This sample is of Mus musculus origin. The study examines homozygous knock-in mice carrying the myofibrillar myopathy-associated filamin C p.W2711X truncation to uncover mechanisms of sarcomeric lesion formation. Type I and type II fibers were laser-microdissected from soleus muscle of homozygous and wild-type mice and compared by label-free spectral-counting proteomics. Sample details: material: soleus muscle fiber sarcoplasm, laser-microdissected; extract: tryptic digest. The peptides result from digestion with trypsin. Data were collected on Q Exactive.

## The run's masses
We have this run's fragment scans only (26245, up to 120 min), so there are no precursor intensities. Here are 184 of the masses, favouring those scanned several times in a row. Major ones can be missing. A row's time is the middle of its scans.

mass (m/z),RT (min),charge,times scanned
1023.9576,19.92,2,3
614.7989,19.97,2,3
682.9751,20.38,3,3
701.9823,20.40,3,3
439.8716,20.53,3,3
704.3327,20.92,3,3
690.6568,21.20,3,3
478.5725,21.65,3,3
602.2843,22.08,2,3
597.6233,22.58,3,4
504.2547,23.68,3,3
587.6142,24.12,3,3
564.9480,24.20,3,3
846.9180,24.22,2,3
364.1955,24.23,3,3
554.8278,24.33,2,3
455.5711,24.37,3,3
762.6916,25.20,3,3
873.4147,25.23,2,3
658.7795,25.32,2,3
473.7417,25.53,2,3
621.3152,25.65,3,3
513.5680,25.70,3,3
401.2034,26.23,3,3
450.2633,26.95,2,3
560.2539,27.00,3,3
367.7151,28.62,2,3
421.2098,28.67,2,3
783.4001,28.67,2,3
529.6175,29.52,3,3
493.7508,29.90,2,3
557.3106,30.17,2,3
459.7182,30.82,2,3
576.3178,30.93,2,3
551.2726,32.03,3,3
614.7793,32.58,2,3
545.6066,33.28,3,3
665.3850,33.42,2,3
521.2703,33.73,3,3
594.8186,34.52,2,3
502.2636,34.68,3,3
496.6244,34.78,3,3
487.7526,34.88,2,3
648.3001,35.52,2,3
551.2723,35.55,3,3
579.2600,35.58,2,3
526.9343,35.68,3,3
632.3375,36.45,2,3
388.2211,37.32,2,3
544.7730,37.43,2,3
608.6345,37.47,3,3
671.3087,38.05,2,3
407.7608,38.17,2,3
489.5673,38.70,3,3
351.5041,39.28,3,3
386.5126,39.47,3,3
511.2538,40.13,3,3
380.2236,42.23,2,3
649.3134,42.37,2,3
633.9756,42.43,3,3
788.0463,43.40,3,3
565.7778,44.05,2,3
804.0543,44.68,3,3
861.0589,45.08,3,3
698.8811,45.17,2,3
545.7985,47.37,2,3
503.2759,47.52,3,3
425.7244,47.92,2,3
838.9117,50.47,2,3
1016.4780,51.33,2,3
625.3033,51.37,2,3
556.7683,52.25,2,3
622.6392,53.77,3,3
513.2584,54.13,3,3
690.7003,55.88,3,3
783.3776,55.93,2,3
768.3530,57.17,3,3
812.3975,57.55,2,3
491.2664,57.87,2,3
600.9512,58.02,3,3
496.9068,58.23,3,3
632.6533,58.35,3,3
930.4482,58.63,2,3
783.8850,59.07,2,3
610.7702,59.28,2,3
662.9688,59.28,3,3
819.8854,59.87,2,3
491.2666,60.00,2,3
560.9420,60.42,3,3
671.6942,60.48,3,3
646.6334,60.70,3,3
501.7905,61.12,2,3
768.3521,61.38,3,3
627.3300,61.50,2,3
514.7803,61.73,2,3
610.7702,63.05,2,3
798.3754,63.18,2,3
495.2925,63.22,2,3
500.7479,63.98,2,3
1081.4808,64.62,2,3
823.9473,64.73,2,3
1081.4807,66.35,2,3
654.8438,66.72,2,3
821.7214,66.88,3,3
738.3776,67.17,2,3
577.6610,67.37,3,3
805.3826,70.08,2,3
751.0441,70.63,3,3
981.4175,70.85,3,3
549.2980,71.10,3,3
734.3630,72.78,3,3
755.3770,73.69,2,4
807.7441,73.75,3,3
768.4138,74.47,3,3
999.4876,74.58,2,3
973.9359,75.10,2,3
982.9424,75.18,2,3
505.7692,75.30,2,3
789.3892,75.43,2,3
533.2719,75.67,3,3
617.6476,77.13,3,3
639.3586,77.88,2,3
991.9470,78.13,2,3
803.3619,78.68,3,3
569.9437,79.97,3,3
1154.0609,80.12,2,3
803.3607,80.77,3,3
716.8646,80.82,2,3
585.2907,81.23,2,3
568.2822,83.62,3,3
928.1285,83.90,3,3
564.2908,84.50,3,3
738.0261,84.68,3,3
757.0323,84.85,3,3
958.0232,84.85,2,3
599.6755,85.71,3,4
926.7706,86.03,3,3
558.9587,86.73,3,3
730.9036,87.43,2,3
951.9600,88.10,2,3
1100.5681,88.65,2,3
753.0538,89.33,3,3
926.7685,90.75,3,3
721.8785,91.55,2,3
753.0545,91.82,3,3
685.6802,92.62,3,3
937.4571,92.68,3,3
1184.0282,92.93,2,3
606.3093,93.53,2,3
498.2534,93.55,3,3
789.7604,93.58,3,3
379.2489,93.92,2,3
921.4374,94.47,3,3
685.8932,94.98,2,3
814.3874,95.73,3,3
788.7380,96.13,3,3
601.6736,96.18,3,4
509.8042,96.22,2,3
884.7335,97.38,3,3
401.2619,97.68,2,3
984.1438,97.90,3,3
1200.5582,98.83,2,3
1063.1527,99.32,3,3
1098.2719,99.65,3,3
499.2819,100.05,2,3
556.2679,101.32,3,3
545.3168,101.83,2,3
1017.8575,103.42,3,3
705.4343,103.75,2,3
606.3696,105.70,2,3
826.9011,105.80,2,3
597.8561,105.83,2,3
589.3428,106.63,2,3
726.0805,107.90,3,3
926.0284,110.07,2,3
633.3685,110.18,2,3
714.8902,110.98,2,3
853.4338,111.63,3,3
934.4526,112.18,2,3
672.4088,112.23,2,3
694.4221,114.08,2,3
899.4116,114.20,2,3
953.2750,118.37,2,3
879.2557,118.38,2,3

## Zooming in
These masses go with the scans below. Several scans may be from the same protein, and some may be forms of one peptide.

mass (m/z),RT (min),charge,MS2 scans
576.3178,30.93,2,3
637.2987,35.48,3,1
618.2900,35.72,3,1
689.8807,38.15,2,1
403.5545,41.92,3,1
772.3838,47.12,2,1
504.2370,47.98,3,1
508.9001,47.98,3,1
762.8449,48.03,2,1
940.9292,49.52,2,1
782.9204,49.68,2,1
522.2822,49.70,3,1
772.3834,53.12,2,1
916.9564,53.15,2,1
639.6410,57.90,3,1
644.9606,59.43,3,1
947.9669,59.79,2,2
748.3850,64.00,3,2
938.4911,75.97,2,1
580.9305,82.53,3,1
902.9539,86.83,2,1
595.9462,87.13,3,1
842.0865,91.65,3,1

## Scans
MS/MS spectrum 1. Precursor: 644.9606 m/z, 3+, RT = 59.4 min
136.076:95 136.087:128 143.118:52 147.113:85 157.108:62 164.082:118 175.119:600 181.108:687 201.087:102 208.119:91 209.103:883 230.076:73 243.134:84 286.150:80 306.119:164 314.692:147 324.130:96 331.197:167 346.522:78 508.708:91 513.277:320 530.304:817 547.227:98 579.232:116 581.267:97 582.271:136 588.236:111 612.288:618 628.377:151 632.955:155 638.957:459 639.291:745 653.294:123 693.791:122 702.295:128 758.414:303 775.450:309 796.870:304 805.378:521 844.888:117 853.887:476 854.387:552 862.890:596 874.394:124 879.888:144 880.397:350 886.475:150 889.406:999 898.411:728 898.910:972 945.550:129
Sequence: HADSVAELGEQIDNLQR with a calcium ion in place of two protons (+37.947 Da); the site is not settled
Match confidence: probable, 90%
Protein: Myosin-7 (Myh7, Q91Z83) (or a close relative)
Fragment annotation:
157.108,y1-H2O
175.119,y1
181.108,a2
201.087,internal-AE
209.103,b2
230.076,internal-DN
243.134,internal-EL
286.150,y2-NH3
306.119,b3-H2O
324.130,b3
513.277,y4-NH3
530.304,y4
579.232,b11-H2O++
581.267,b6
588.236,b11++
612.288,y10++
638.957,precursor-H2O+++
639.291,precursor-NH3+++
702.295,b13++
758.414,y6
796.870,y14-NH3++
805.378,y14++
853.887,y15-H2O++
854.387,y15-H2O++ iso1
862.890,y15++
879.888,b16++
886.475,y7
889.406,y16-H2O++
898.411,y16++
898.910,y16++ iso1

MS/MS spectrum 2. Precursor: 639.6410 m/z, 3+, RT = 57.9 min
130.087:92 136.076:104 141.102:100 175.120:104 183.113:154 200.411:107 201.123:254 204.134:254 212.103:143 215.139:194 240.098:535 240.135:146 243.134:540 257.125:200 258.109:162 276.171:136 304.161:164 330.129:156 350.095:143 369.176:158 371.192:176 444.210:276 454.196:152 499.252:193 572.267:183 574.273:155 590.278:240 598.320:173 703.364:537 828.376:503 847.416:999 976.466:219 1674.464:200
Sequence: LEQQVDDLEGSLEQE(+57.02)K
Match confidence: uncertain, 50%
Other possibilities: LEQQVDDLEGSLEQEK(+57.02) [outside chance, 20%]
Too few site-determining ions to place the modification firmly.
Protein: Myosin-7 (Myh7, Q91Z83) (or a close relative), if the peptide is right
Fragment annotation (first sequence):
130.087,y1-NH3
183.113,internal-SL-H2O
201.123,internal-SL
215.139,a2
240.098,internal-EQ-H2O
243.134,b2
257.125,internal-QQ
258.109,internal-EQ
330.129,internal-VDD
371.192,b3
444.210,y3-NH3
499.252,b4
572.267,y4-H2O
590.278,y4
598.320,b5
703.364,y5
828.376,b7
847.416,y7
976.466,y8

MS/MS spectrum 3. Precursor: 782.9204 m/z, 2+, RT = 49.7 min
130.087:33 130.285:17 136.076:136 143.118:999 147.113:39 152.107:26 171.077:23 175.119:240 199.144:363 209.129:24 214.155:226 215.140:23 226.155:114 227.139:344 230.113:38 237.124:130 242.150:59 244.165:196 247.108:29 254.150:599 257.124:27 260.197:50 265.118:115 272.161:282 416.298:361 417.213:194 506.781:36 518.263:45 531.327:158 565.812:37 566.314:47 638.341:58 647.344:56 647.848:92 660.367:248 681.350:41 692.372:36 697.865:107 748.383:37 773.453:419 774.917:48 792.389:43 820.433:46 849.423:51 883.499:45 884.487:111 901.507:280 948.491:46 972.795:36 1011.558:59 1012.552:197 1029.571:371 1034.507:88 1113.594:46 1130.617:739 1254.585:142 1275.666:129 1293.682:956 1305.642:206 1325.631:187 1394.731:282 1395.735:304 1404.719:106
Sequence: (+57.02)-LTYTQQLEDLKR
Match confidence: probable, 85%
Protein: Myosin-7 (Myh7, Q91Z83)
Fragment annotation:
136.076,imm(Y)
143.118,a1
175.119,y1
214.155,internal-QL-CO
230.113,internal-TQ
237.124,internal-TY-CO
242.150,internal-QL
244.165,a2
247.108,internal-TY-H2O
254.150,b2-H2O
257.124,internal-QQ
265.118,internal-TY
272.161,b2
416.298,y3
417.213,b3-H2O
518.263,b4-H2O
531.327,y4
565.812,y9++
566.314,y9++ iso1
638.341,y10-H2O++
647.344,y10++
660.367,y5
697.865,y11++
773.453,y6
792.389,b6
883.499,y7-H2O
884.487,y7-NH3
901.507,y7
1011.558,y8-H2O
1012.552,y8-NH3
1029.571,y8
1034.507,b8
1113.594,y9-NH3
1130.617,y9
1275.666,y10-H2O
1293.682,y10
1394.731,y11
1395.735,y11 iso1

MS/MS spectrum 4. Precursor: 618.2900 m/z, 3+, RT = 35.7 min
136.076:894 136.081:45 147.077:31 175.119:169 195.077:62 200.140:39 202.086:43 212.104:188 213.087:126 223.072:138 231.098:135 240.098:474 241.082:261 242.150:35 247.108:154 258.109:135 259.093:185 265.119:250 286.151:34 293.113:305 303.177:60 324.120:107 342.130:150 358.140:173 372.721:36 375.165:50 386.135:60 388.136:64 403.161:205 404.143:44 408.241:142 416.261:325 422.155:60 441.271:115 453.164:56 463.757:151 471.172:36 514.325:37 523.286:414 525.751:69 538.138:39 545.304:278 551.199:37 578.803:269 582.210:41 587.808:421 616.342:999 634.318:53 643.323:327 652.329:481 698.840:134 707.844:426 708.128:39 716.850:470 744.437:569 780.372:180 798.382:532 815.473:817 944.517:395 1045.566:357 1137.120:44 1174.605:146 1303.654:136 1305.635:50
Sequence: EQYEEETEAKAELQR
Match confidence: secure, 99%
Protein: Myosin-7 (Myh7, Q91Z83)
Fragment annotation:
136.076,imm(Y)
175.119,y1
200.140,internal-AK
213.087,internal-ET-H2O
231.098,internal-ET
240.098,b2-H2O
241.082,b2-NH3
242.150,internal-LQ
258.109,b2
259.093,internal-EE
265.119,internal-YE-CO
286.151,y2-NH3
293.113,internal-YE
303.177,y2
372.721,y6++
388.136,internal-EEE
403.161,b3-H2O
404.143,b3-NH3
408.241,y7++
416.261,y3
422.155,internal-YEE
463.757,y8-H2O++
523.286,y9++
545.304,y4
551.199,internal-YEEE
578.803,y10-H2O++
587.808,y10++
616.342,y5
643.323,y11-H2O++
652.329,y11++
707.844,y12-H2O++
716.850,y12++
744.437,y6
798.382,y13++
815.473,y7
944.517,y8
1045.566,y9
1174.605,y10
1303.654,y11

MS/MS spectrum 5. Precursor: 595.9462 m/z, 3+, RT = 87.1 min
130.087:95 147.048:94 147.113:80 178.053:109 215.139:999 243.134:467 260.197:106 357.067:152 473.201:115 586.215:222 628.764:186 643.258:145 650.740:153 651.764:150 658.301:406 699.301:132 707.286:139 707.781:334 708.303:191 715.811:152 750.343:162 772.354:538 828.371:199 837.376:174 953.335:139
Sequence: LELDDVTSNMEQIIK + a calcium ion in place of two protons (+37.947 Da) (site open)
Match confidence: uncertain, 40%
Protein: Myosin-7 (Myh7, Q91Z83) (or a close relative), if the peptide is right
Fragment annotation:
130.087,y1-NH3
147.113,y1
215.139,a2
243.134,b2
260.197,y2
658.301,y11++
715.811,y12++
772.354,y13++

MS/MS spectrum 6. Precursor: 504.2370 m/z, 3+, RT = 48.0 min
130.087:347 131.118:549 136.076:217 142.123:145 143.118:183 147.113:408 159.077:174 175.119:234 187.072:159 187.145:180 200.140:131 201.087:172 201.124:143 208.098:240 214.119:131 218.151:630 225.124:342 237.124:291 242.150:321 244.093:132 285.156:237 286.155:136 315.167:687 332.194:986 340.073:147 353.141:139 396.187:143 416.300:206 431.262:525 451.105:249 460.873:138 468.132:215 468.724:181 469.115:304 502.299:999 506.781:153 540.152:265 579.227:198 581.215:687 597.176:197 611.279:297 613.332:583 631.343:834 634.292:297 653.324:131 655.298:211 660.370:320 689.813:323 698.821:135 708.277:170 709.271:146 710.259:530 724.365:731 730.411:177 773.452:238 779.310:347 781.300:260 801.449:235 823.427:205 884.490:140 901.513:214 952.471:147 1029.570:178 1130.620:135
Sequence: LQDAEEAVEAVNAK with an aluminium ion in place of three protons (+23.958 Da); the site is not settled
Match confidence: probable, 90%
Protein: Myosin-7 (Myh7, Q91Z83) (or a close relative)
Fragment annotation:
130.087,y1-NH3
147.113,y1
159.077,internal-DA-CO
187.072,internal-DA
200.140,y2-H2O
201.087,internal-AE
201.124,y2-NH3
214.119,internal-VN
218.151,y2
225.124,b2-NH3
242.150,b2
244.093,internal-QD
285.156,internal-AVN
315.167,y3-NH3
332.194,y3
431.262,y4
468.724,y9-H2O++
469.115,internal-DAEE(+23.96)
502.299,y5
613.332,y6-H2O
631.343,y6
710.259,b6
730.411,y7
781.300,b7
801.449,y8

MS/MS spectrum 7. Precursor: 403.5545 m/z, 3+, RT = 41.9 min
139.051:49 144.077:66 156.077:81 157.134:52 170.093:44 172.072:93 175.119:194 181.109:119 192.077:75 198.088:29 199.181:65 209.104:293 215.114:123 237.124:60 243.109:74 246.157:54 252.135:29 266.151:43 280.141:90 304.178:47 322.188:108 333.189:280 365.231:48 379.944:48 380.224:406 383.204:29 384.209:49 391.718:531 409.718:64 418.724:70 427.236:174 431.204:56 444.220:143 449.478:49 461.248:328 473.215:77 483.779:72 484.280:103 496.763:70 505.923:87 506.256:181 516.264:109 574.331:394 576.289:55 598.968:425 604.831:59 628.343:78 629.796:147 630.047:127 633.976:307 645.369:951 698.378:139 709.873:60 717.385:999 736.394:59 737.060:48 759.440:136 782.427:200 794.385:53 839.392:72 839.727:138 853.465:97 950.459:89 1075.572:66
Sequence: (+57.02)-NALAHALQSAR
Match confidence: probable, 90%
Protein: Myosin-7 (Myh7, Q91Z83) (or a close relative)
Fragment annotation:
144.077,a1
172.072,b1
175.119,y1
181.109,internal-AH-CO
209.104,internal-AH
215.114,a2
243.109,b2
246.157,y2
280.141,internal-AHA
322.188,internal-LAH
333.189,y3
383.204,y7-NH3++
391.718,y7++
418.724,y8-NH3++
444.220,y4-NH3
461.248,y4
483.779,y9++
574.331,y5
604.831,precursor++
628.343,y6-NH3
645.369,y6
782.427,y7
853.465,y8

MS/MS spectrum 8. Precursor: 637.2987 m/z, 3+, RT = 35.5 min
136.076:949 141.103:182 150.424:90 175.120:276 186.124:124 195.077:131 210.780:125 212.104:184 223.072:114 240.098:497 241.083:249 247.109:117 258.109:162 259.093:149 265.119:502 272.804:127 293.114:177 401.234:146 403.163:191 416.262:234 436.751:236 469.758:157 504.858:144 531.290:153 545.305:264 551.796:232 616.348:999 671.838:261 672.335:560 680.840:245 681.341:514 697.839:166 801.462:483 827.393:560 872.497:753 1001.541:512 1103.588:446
Relative to scan 4, this peptide measures about 57.03 Da heavier. Shared peaks include that scan's b2, y1, y3, y4 and y5. Moved by the same mass, divided by the ion's charge: scan 4's y6 to 801.462, y6++ to 401.234, y7 to 872.497, y7++ to 436.751, y8 to 1001.541.
Sequence: EQYEEETEAK(+57.02)AELQR
Match confidence: probable, 90%
Protein: Myosin-7 (Myh7, Q91Z83)
Fragment annotation:
136.076,imm(Y)
175.120,y1
240.098,b2-H2O
241.083,b2-NH3
258.109,b2
259.093,internal-EE
265.119,internal-YE-CO
293.114,internal-YE
401.234,y6++
403.163,b3-H2O
416.262,y3
436.751,y7++
545.305,y4
551.796,y9++
616.348,y5
671.838,y11-H2O++
680.840,y11++
801.462,y6
872.497,y7
1001.541,y8

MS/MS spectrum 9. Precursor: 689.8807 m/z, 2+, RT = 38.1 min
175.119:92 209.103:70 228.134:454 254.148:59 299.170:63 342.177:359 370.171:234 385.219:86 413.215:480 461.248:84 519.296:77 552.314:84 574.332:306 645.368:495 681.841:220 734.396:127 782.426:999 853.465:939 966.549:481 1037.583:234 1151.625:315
Sequence: (+27.99)-AKNALAHALQSAR
Match confidence: uncertain, 45%
Other possibilities: AK(+27.99)NALAHALQSAR [uncertain, 40%]
Too few site-determining ions to place the modification firmly.
Protein: Myosin-7 (Myh7, Q91Z83) (or a close relative)
Fragment annotation (first sequence):
175.119,y1
209.103,internal-AH
228.134,b2
299.170,b6++
342.177,b3
385.219,a4
413.215,b4
461.248,y4
519.296,y10++
574.332,y5
645.368,y6
734.396,b7
782.426,y7
853.465,y8
966.549,y9
1037.583,y10
1151.625,y11

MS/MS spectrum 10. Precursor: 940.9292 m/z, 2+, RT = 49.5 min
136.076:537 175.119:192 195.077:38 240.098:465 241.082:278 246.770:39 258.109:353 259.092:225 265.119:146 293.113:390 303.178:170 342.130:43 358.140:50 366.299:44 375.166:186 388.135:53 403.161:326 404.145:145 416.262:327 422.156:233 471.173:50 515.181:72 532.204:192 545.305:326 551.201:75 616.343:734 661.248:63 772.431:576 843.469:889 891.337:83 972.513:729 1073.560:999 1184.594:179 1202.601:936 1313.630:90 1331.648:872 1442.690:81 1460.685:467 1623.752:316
Compared with scan 4, the neutral mass is about 28.00 Da heavier. Shared peaks include scan 4's b2, y1, y2, y3, y4 and y5. Shifted by that mass: scan 4's y6 to 772.431, y7 to 843.469, y8 to 972.513, y9 to 1073.560, y10 to 1202.601.
Sequence: EQYEEETEAK(+27.99)AELQR
Match confidence: probable, 90%
Protein: Myosin-7 (Myh7, Q91Z83)
Fragment annotation:
136.076,imm(Y)
175.119,y1
240.098,b2-H2O
241.082,b2-NH3
258.109,b2
259.092,internal-EE
265.119,internal-YE-CO
293.113,internal-YE
303.178,y2
388.135,internal-EEE
403.161,b3-H2O
404.145,b3-NH3
416.262,y3
422.156,internal-YEE
532.204,b4-H2O
545.305,y4
551.201,internal-YEEE
616.343,y5
661.248,b5-H2O
772.431,y6
843.469,y7
891.337,b7-H2O
972.513,y8
1073.560,y9
1184.594,y10-H2O
1202.601,y10
1313.630,y11-H2O
1331.648,y11
1442.690,y12-H2O
1460.685,y12
1623.752,y13

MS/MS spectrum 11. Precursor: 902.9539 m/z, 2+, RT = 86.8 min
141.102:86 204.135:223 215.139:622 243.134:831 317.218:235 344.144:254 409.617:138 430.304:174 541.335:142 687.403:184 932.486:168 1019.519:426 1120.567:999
Sequence: none found

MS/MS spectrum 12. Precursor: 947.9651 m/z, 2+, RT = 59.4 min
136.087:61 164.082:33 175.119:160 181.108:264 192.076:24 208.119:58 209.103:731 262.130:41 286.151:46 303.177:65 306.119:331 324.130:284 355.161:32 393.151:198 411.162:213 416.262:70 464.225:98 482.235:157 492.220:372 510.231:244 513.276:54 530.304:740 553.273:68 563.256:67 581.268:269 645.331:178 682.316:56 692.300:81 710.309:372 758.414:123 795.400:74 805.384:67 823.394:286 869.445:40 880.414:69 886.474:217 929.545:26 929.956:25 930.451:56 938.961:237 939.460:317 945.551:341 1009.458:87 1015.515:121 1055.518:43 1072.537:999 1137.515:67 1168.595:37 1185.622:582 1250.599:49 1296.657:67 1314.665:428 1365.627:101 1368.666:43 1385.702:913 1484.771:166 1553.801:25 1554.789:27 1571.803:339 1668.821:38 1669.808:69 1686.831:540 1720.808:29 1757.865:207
Relative to scan 1, this peptide measures about 37.94 Da lighter. Shared peaks include scan 1's b2, b3, b6, y1, y4, y6 and y7.
Sequence: HADSVAELGEQIDNLQR
Match confidence: secure, 99%
Protein: Myosin-7 (Myh7, Q91Z83) (or a close relative)
Fragment annotation:
175.119,y1
181.108,a2
209.103,b2
286.151,y2-NH3
303.177,y2
306.119,b3-H2O
324.130,b3
393.151,b4-H2O
411.162,b4
416.262,y3
482.235,a5
492.220,b5-H2O
510.231,b5
513.276,y4-NH3
530.304,y4
553.273,a6
563.256,b6-H2O
581.268,b6
645.331,y5
682.316,a7
692.300,b7-H2O
710.309,b7
758.414,y6
795.400,a8
805.384,b8-H2O
823.394,b8
869.445,y7-NH3
880.414,b9
886.474,y7
938.961,precursor-H2O++
939.460,precursor-NH3++
1009.458,b10
1015.515,y8
1055.518,y9-NH3
1072.537,y9
1137.515,b11
1168.595,y10-NH3
1185.622,y10
1250.599,b12
1296.657,y11-H2O
1314.665,y11
1365.627,b13
1368.666,y12-NH3
1385.702,y12
1484.771,y13
1553.801,y14-H2O
1571.803,y14
1668.821,y15-H2O
1669.808,y15-NH3
1686.831,y15
1720.808,b16
1757.865,y16

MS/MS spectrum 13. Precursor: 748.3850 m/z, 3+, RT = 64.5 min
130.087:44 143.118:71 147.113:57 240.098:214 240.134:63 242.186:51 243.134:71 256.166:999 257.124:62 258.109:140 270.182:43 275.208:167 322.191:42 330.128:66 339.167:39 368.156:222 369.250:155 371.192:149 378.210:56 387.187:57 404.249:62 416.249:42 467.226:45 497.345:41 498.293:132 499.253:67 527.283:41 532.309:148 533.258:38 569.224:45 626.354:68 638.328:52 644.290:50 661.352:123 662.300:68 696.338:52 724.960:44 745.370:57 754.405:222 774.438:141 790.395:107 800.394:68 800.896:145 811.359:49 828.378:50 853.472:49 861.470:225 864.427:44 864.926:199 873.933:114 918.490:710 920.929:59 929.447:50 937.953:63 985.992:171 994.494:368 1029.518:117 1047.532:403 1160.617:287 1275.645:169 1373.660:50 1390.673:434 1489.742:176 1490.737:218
Sequence: VK(+27.99)LEQQVDDLEGSLEQEKK
Match confidence: uncertain, 45%
Other possibilities: (+27.99)-VKLEQQVDDLEGSLEQEKK [uncertain, 40%]
Too few site-determining ions to place the modification firmly.
Protein: Myosin-7 (Myh7, Q91Z83) (or a close relative)
Fragment annotation (first sequence):
130.087,y1-NH3
147.113,y1
240.098,internal-EQ-H2O
242.186,internal-K(+27.99)L-CO
243.134,internal-LE
256.166,b2
257.124,internal-QQ
258.109,internal-EQ
270.182,internal-K(+27.99)L
275.208,y2
330.128,internal-VDD
369.250,b3
371.192,internal-LEQ
387.187,internal-LEGS
404.249,y3
498.293,b4
499.253,internal-LEQQ
527.283,internal-K(+27.99)LEQ
532.309,y4
626.354,b5
638.328,y11++
661.352,y5
745.370,y13++
754.405,b6
774.438,y6
800.394,y14-H2O++
800.896,y14-NH3++
853.472,b7
861.470,y7
864.427,y15-H2O++
864.926,y15-NH3++
918.490,y8
929.447,y16-NH3++
937.953,y16++
985.992,y17-NH3++
994.494,y17++
1029.518,y9-H2O
1047.532,y9
1160.617,y10
1275.645,y11
1390.673,y12
1489.742,y13
1490.737,y13 iso1

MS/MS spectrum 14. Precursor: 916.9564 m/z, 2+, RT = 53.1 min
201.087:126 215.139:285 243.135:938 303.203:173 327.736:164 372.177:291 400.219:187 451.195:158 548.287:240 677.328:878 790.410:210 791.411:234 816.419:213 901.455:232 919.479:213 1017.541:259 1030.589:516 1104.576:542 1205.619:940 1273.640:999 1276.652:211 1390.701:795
Sequence: LEEAGGATSVQIEMNK(+27.99)K
Match confidence: probable, 90%
Protein: Myosin-7 (Myh7, Q91Z83) (or a close relative)
Fragment annotation:
201.087,internal-EA
215.139,a2
243.135,b2
303.203,y2
372.177,b3
400.219,y3-NH3
548.287,y4
677.328,y5
790.410,y6
1017.541,y8
1104.576,y9
1205.619,y10
1276.652,y11
1390.701,y13

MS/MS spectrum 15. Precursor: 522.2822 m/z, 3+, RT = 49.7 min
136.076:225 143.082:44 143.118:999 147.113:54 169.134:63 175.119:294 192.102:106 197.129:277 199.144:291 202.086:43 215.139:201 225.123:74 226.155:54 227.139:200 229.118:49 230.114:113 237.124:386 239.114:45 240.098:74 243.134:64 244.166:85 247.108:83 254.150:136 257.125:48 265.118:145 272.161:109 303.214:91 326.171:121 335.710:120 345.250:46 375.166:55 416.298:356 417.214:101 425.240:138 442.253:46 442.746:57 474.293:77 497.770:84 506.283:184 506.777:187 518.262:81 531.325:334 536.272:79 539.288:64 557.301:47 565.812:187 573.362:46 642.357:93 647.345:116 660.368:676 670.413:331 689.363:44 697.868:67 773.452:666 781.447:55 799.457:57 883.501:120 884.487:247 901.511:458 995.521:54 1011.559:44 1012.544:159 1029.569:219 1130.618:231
The same neutral mass as scan 3, at another charge and at about the same time. Shared peaks include scan 3's y5, y6, y7, y8, y9, y9++, y10++ and y11++.
Sequence: (+57.02)-LTYTQQLEDLKR
Match confidence: probable, 90%
Protein: Myosin-7 (Myh7, Q91Z83)
Fragment annotation:
136.076,imm(Y)
143.118,a1
175.119,y1
215.139,internal-LE-CO
225.123,internal-LE-H2O
229.118,internal-DL
230.114,internal-TQ
237.124,internal-TY-CO
243.134,internal-LE
244.166,a2
247.108,internal-TY-H2O
254.150,b2-H2O
257.125,internal-QQ
265.118,internal-TY
272.161,b2
303.214,y2
416.298,y3
417.214,b3-H2O
442.253,y7-H2O++
442.746,y7-NH3++
506.283,y8-H2O++
506.777,y8-NH3++
518.262,b4-H2O
531.325,y4
536.272,b4
557.301,y9-NH3++
565.812,y9++
642.357,y5-H2O
647.345,y10++
660.368,y5
697.868,y11++
773.452,y6
883.501,y7-H2O
884.487,y7-NH3
901.511,y7
1011.559,y8-H2O
1012.544,y8-NH3
1029.569,y8
1130.618,y9

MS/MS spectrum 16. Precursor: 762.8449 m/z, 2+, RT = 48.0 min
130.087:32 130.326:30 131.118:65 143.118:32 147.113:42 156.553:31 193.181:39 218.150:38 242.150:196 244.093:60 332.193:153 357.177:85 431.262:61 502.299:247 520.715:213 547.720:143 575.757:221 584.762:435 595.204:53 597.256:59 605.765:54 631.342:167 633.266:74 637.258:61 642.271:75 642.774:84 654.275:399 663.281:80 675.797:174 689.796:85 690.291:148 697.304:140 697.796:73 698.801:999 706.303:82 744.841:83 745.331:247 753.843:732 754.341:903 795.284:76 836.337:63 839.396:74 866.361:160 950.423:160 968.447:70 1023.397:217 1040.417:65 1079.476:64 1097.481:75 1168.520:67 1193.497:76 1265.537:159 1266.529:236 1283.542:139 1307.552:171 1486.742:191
Relative to scan 6, this peptide measures about 13.99 Da heavier. Shared peaks include that scan's b2, y1, y2, y3, y4, y5 and y6. Shifted by that mass: scan 6's b7 to 795.284.
Sequence: LQDAEEAVEAVNAK, carrying a calcium ion in place of two protons (+37.947 Da) at an undetermined site
Match confidence: probable, 90%
Protein: Myosin-7 (Myh7, Q91Z83) (or a close relative)
Fragment annotation:
130.087,y1-NH3
147.113,y1
218.150,y2
242.150,b2
244.093,internal-QD
332.193,y3
357.177,b3
431.262,y4
502.299,y5
575.757,y11-H2O++
584.762,y11++
631.342,y6
633.266,y12-H2O++
642.271,y12++
642.774,y12++ iso1
697.304,y13-H2O++
697.796,y13-NH3++
706.303,y13++
753.843,precursor-H2O++
754.341,precursor-NH3++
795.284,b7
950.423,y9-H2O
1023.397,b9
1079.476,y10-H2O
1097.481,y10
1168.520,y11
1193.497,b11
1265.537,y12-H2O
1266.529,y12-NH3
1283.542,y12
1307.552,b12

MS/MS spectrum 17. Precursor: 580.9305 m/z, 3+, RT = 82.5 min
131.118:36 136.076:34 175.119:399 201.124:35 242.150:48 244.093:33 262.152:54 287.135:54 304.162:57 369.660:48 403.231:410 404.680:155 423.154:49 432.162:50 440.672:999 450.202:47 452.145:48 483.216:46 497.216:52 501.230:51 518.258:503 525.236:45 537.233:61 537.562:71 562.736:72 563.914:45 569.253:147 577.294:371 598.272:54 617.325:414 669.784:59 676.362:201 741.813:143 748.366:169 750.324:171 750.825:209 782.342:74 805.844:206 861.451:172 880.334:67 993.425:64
Sequence: LQNEIEDLMVDVER with a calcium ion in place of two protons (+37.947 Da); the site is not settled
Match confidence: probable, 90%
Protein: Myosin-7 (Myh7, Q91Z83) (or a close relative)
Fragment annotation:
175.119,y1
242.150,b2
287.135,y2-NH3
304.162,y2
403.231,y3
501.230,y4-NH3
518.258,y4
617.325,y5
741.813,y12-NH3++
748.366,y6
750.324,y12++
750.825,y12++ iso1
805.844,y13-NH3++
861.451,y7
880.334,b7
993.425,b8

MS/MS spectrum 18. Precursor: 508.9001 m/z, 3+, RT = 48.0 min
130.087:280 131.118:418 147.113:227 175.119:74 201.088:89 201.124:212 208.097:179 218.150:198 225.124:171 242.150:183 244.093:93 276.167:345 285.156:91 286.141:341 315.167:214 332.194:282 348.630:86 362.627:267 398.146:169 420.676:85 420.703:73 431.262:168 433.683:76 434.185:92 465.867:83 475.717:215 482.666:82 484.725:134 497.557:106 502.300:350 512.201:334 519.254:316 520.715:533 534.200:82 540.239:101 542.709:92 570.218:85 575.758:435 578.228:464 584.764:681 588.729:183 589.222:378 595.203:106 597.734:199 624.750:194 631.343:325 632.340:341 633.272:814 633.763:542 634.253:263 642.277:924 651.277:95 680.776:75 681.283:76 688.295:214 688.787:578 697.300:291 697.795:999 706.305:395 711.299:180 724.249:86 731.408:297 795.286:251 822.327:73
Same neutral mass as scan 16, in a different charge state and at about the same time. Recurring here: scan 16's y2, y3, y4, y5, y6, y11++, y12++ and y13++.
Sequence: LQDAEEAVEAVNAK, carrying a calcium ion in place of two protons (+37.947 Da) at an undetermined site
Match confidence: probable, 90%
Protein: Myosin-7 (Myh7, Q91Z83) (or a close relative)
Fragment annotation:
130.087,y1-NH3
147.113,y1
201.088,internal-AE
201.124,y2-NH3
218.150,y2
225.124,b2-NH3
242.150,b2
244.093,internal-QD
285.156,internal-AVN
315.167,y3-NH3
332.194,y3
431.262,y4
475.717,y9-H2O++
484.725,y9++
502.300,y5
575.758,y11-H2O++
584.764,y11++
631.343,y6
633.272,y12-H2O++
633.763,y12-NH3++
642.277,y12++
697.300,y13-H2O++
697.795,y13-NH3++
706.305,y13++
724.249,b6
795.286,b7

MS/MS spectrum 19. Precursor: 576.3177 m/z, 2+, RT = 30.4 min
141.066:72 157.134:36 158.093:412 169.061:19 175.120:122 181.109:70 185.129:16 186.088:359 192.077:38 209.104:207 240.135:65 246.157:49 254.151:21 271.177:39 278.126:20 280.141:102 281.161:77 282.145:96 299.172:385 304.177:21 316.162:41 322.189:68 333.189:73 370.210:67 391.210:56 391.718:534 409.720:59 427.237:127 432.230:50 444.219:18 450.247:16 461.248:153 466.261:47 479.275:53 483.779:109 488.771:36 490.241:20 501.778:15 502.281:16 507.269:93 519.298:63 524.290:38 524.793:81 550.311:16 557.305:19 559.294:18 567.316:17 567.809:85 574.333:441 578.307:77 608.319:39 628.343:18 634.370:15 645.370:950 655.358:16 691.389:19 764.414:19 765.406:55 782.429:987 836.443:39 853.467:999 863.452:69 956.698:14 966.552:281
Against scan 7, the neutral mass is about 57.02 Da lighter. The peaks in common include that scan's y3, y4, y5, y6, y7, y7++, y8 and y9++. Shifted by that mass: that scan's b2 to 186.088.
Sequence: NALAHALQSAR
Match confidence: secure, 99%
Protein: Myosin-7 (Myh7, Q91Z83) (or a close relative)
Fragment annotation:
157.134,internal-AL-CO
158.093,a2
169.061,b2-NH3
175.120,y1
181.109,internal-AH-CO
185.129,internal-AL
186.088,b2
209.104,internal-AH
246.157,y2
271.177,a3
280.141,internal-AHA
281.161,b3-H2O
282.145,b3-NH3
299.172,b3
316.162,y3-NH3
322.189,internal-LAH
333.189,y3
370.210,b4
391.718,y7++
427.237,y8++
444.219,y4-NH3
450.247,internal-HALQ
461.248,y4
479.275,a5
483.779,y9++
490.241,b5-NH3
507.269,b5
519.298,y10++
550.311,a6
557.305,y5-NH3
567.316,precursor-H2O++
567.809,precursor-NH3++
574.333,y5
578.307,b6
628.343,y6-NH3
645.370,y6
691.389,b7
764.414,y7-H2O
765.406,y7-NH3
782.429,y7
836.443,y8-NH3
853.467,y8
966.552,y9

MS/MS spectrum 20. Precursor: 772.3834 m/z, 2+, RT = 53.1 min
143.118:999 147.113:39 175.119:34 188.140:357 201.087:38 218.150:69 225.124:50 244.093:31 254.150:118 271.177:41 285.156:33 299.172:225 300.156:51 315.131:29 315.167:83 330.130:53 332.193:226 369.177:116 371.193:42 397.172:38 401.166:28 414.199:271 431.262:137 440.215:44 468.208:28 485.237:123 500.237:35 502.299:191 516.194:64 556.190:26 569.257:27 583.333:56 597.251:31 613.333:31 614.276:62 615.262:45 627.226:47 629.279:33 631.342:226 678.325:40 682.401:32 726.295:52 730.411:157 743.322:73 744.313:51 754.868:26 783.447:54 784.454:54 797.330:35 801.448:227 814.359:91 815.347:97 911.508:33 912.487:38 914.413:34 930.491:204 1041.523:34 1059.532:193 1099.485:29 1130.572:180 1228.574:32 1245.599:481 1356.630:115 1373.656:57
Relative to scan 18, this peptide measures about 19.07 Da heavier. The peaks in common include that scan's y1, y2, y3, y4, y5 and y6. Shifted by that mass: scan 18's b6 to 743.322, b7 to 814.359.
Sequence: (+57.02)-LQDAEEAVEAVNAK
Match confidence: uncertain, 60%
Protein: Myosin-7 (Myh7, Q91Z83) (or a close relative), if the peptide is right
Fragment annotation:
143.118,a1
147.113,y1
201.087,internal-AE
218.150,y2
244.093,internal-QD
271.177,a2
285.156,internal-AVN
299.172,b2
300.156,internal-EAV
315.131,internal-QDA
315.167,y3-NH3
330.130,internal-AEE
332.193,y3
371.193,internal-AVEA
397.172,b3-NH3
401.166,internal-AEEA
414.199,b3
431.262,y4
468.208,b4-NH3
485.237,b4
502.299,y5
597.251,b5-NH3
613.333,y6-H2O
614.276,b5
631.342,y6
678.325,y13-H2O++
726.295,b6-NH3
730.411,y7
743.322,b6
797.330,b7-NH3
801.448,y8
814.359,b7
912.487,y9-H2O
930.491,y9
1041.523,y10-H2O
1059.532,y10
1130.572,y11
1228.574,y12-NH3
1245.599,y12
1356.630,y13-NH3
1373.656,y13

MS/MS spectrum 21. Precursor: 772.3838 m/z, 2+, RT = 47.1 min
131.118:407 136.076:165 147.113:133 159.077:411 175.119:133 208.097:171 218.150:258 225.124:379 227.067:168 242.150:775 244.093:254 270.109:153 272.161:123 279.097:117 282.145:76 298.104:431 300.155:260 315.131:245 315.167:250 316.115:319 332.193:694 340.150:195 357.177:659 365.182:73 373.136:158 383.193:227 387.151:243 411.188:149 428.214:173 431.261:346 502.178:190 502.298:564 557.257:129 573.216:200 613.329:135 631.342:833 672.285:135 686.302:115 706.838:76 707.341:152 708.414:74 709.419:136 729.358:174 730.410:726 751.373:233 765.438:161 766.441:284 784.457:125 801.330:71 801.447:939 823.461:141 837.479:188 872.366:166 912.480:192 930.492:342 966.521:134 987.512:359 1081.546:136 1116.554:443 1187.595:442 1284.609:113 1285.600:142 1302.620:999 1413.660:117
Sequence: LQDAEE(+57.02)AVEAVNAK
Match confidence: uncertain, 50%
Other possibilities: LQDAE(+57.02)EAVEAVNAK [outside chance, 25%]
Too few site-determining ions to place the modification firmly.
Protein: Myosin-7 (Myh7, Q91Z83) (or a close relative), if the peptide is right
Fragment annotation (first sequence):
147.113,y1
218.150,y2
225.124,b2-NH3
242.150,b2
244.093,internal-QD
282.145,internal-AVE-H2O
298.104,internal-EE(+57.02)-H2O
300.155,internal-AVE
315.131,internal-QDA
315.167,y3-NH3
316.115,internal-EE(+57.02)
332.193,y3
340.150,b3-NH3
357.177,b3
387.151,internal-AEE(+57.02)
411.188,b4-NH3
428.214,b4
431.261,y4
502.178,internal-DAEE(+57.02)
502.298,y5
557.257,b5
613.329,y6-H2O
631.342,y6
706.838,y13-H2O++
730.410,y7
801.447,y8
987.512,y9
1116.554,y10
1187.595,y11
1284.609,y12-H2O
1285.600,y12-NH3
1302.620,y12
1413.660,y13-NH3

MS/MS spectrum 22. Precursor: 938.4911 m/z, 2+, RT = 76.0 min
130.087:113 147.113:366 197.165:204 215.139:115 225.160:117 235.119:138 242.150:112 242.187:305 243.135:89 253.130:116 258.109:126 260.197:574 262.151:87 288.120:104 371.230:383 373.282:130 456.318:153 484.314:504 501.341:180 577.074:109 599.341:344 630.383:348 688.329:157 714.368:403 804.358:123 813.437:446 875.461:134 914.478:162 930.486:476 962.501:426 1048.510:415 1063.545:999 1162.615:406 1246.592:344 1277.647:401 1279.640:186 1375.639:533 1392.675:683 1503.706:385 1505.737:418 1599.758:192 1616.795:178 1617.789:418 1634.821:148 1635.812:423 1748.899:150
Sequence: KLELDDVTSNMEQIIK
Match confidence: secure, 99%
Protein: Myosin-7 (Myh7, Q91Z83) (or a close relative)
Fragment annotation:
130.087,y1-NH3
147.113,y1
215.139,internal-LE-CO
225.160,b2-NH3
242.150,internal-QI
242.187,b2
243.135,internal-LE
258.109,internal-EQ
260.197,y2
371.230,b3
373.282,y3
456.318,a4
484.314,b4
501.341,y4
599.341,b5
630.383,y5
688.329,b12++
714.368,b6
813.437,b7
875.461,y7
914.478,b8
962.501,y8
1063.545,y9
1162.615,y10
1246.592,b11
1277.647,y11
1375.639,b12
1392.675,y12
1503.706,b13
1505.737,y13
1599.758,b14-NH3
1616.795,b14
1617.789,y14-NH3

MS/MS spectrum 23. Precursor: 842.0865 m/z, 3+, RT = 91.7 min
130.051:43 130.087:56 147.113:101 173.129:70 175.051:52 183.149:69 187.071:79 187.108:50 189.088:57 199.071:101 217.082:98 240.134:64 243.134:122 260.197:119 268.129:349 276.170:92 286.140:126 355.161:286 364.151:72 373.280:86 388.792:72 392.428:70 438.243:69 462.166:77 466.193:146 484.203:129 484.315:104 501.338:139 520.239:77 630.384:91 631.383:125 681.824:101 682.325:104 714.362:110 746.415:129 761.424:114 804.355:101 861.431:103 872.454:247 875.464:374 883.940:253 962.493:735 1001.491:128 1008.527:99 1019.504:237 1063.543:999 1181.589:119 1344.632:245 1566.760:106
Compared with scan 22, the neutral mass is about 648.27 Da heavier. Recurring here: scan 22's y1, y2, y3, y4, y5, y7, y8 and y9. Shifted by that mass: that scan's b3 to 1019.504 (b8 here).
Sequence: EK(+27.99)SEFKLELDDVTSNMEQIIK
Match confidence: probable, 85%
Protein: Myosin-7 (Myh7, Q91Z83) (or a close relative)
Fragment annotation:
130.087,y1-NH3
147.113,y1
189.088,internal-TS
199.071,internal-SE-H2O
217.082,internal-SE
243.134,internal-LE
260.197,y2
268.129,b2-H2O
276.170,internal-FK
286.140,b2
355.161,b3-H2O
364.151,internal-SEF
373.280,y3
462.166,internal-SNME
484.203,b4-H2O
484.315,y4-NH3
501.338,y4
520.239,internal-K(+27.99)SEF
630.384,y5
681.824,b11++
682.325,b11++ iso1
761.424,y6
872.454,b7-H2O
875.464,y7
962.493,y8
1001.491,b8-H2O
1019.504,b8
1063.543,y9
1344.632,b11-H2O

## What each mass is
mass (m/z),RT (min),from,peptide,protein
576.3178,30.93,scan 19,NALAHALQSAR,Myh7 (or a close relative)
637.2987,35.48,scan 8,EQYEEETEAK(+57.02)AELQR,Myh7
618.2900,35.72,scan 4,EQYEEETEAKAELQR,Myh7
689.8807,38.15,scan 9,(+27.99)-AKNALAHALQSAR (site uncertain),Myh7 (or a close relative)
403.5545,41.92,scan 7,(+57.02)-NALAHALQSAR,Myh7 (or a close relative)
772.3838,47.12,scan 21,LQDAEE(+57.02)AVEAVNAK (only a guess),"Myh7 (or a close relative), if the peptide is right"
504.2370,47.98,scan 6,"LQDAEEAVEAVNAK, carrying an aluminium ion in place of three protons (+23.958 Da) at an undetermined site",Myh7 (or a close relative)
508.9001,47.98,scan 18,LQDAEEAVEAVNAK with a calcium ion in place of two protons (+37.947 Da) (unlocalised),Myh7 (or a close relative)
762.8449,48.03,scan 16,"LQDAEEAVEAVNAK, carrying a calcium ion in place of two protons (+37.947 Da) at an undetermined site",Myh7 (or a close relative)
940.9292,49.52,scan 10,EQYEEETEAK(+27.99)AELQR,Myh7
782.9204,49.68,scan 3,(+57.02)-LTYTQQLEDLKR,Myh7
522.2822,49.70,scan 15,(+57.02)-LTYTQQLEDLKR,Myh7
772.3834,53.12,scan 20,(+57.02)-LQDAEEAVEAVNAK (uncertain),"Myh7 (or a close relative), if the peptide is right"
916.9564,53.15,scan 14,LEEAGGATSVQIEMNK(+27.99)K,Myh7 (or a close relative)
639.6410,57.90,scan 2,LEQQVDDLEGSLEQE(+57.02)K (uncertain),"Myh7 (or a close relative), if the peptide is right"
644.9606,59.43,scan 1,"HADSVAELGEQIDNLQR plus a calcium ion in place of two protons (+37.947 Da), site not determined",Myh7 (or a close relative)
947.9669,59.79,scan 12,HADSVAELGEQIDNLQR,Myh7 (or a close relative)
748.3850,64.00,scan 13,VK(+27.99)LEQQVDDLEGSLEQEKK (site uncertain),Myh7 (or a close relative)
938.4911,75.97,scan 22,KLELDDVTSNMEQIIK,Myh7 (or a close relative)
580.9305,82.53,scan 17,"LQNEIEDLMVDVER, carrying a calcium ion in place of two protons (+37.947 Da) at an undetermined site",Myh7 (or a close relative)
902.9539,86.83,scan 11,no label,-
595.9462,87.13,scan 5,LELDDVTSNMEQIIK with a calcium ion in place of two protons (+37.947 Da); the site is not settled (only a guess),"Myh7 (or a close relative), if the peptide is right"
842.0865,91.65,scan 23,EK(+27.99)SEFKLELDDVTSNMEQIIK,Myh7 (or a close relative)

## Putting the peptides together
- Scans 1, 3, 4, 6, 7, 8, 9, 10, 12, 13, 14, 15, 16, 17, 18, 19, 22 and 23: 11 peptides of Myosin-7 (Myh7, Q91Z83). These scans cover residues 1025-1043, 1150-1166, 1196-1212, 1220-1240, 1306-1317, 1325-1337, 1345-1359, 1397-1410 and 1421-1434 of its 1935 residues. 9 of the peptides could also come from a close relative. Scans 2, 5, 20 and 21 may belong here too.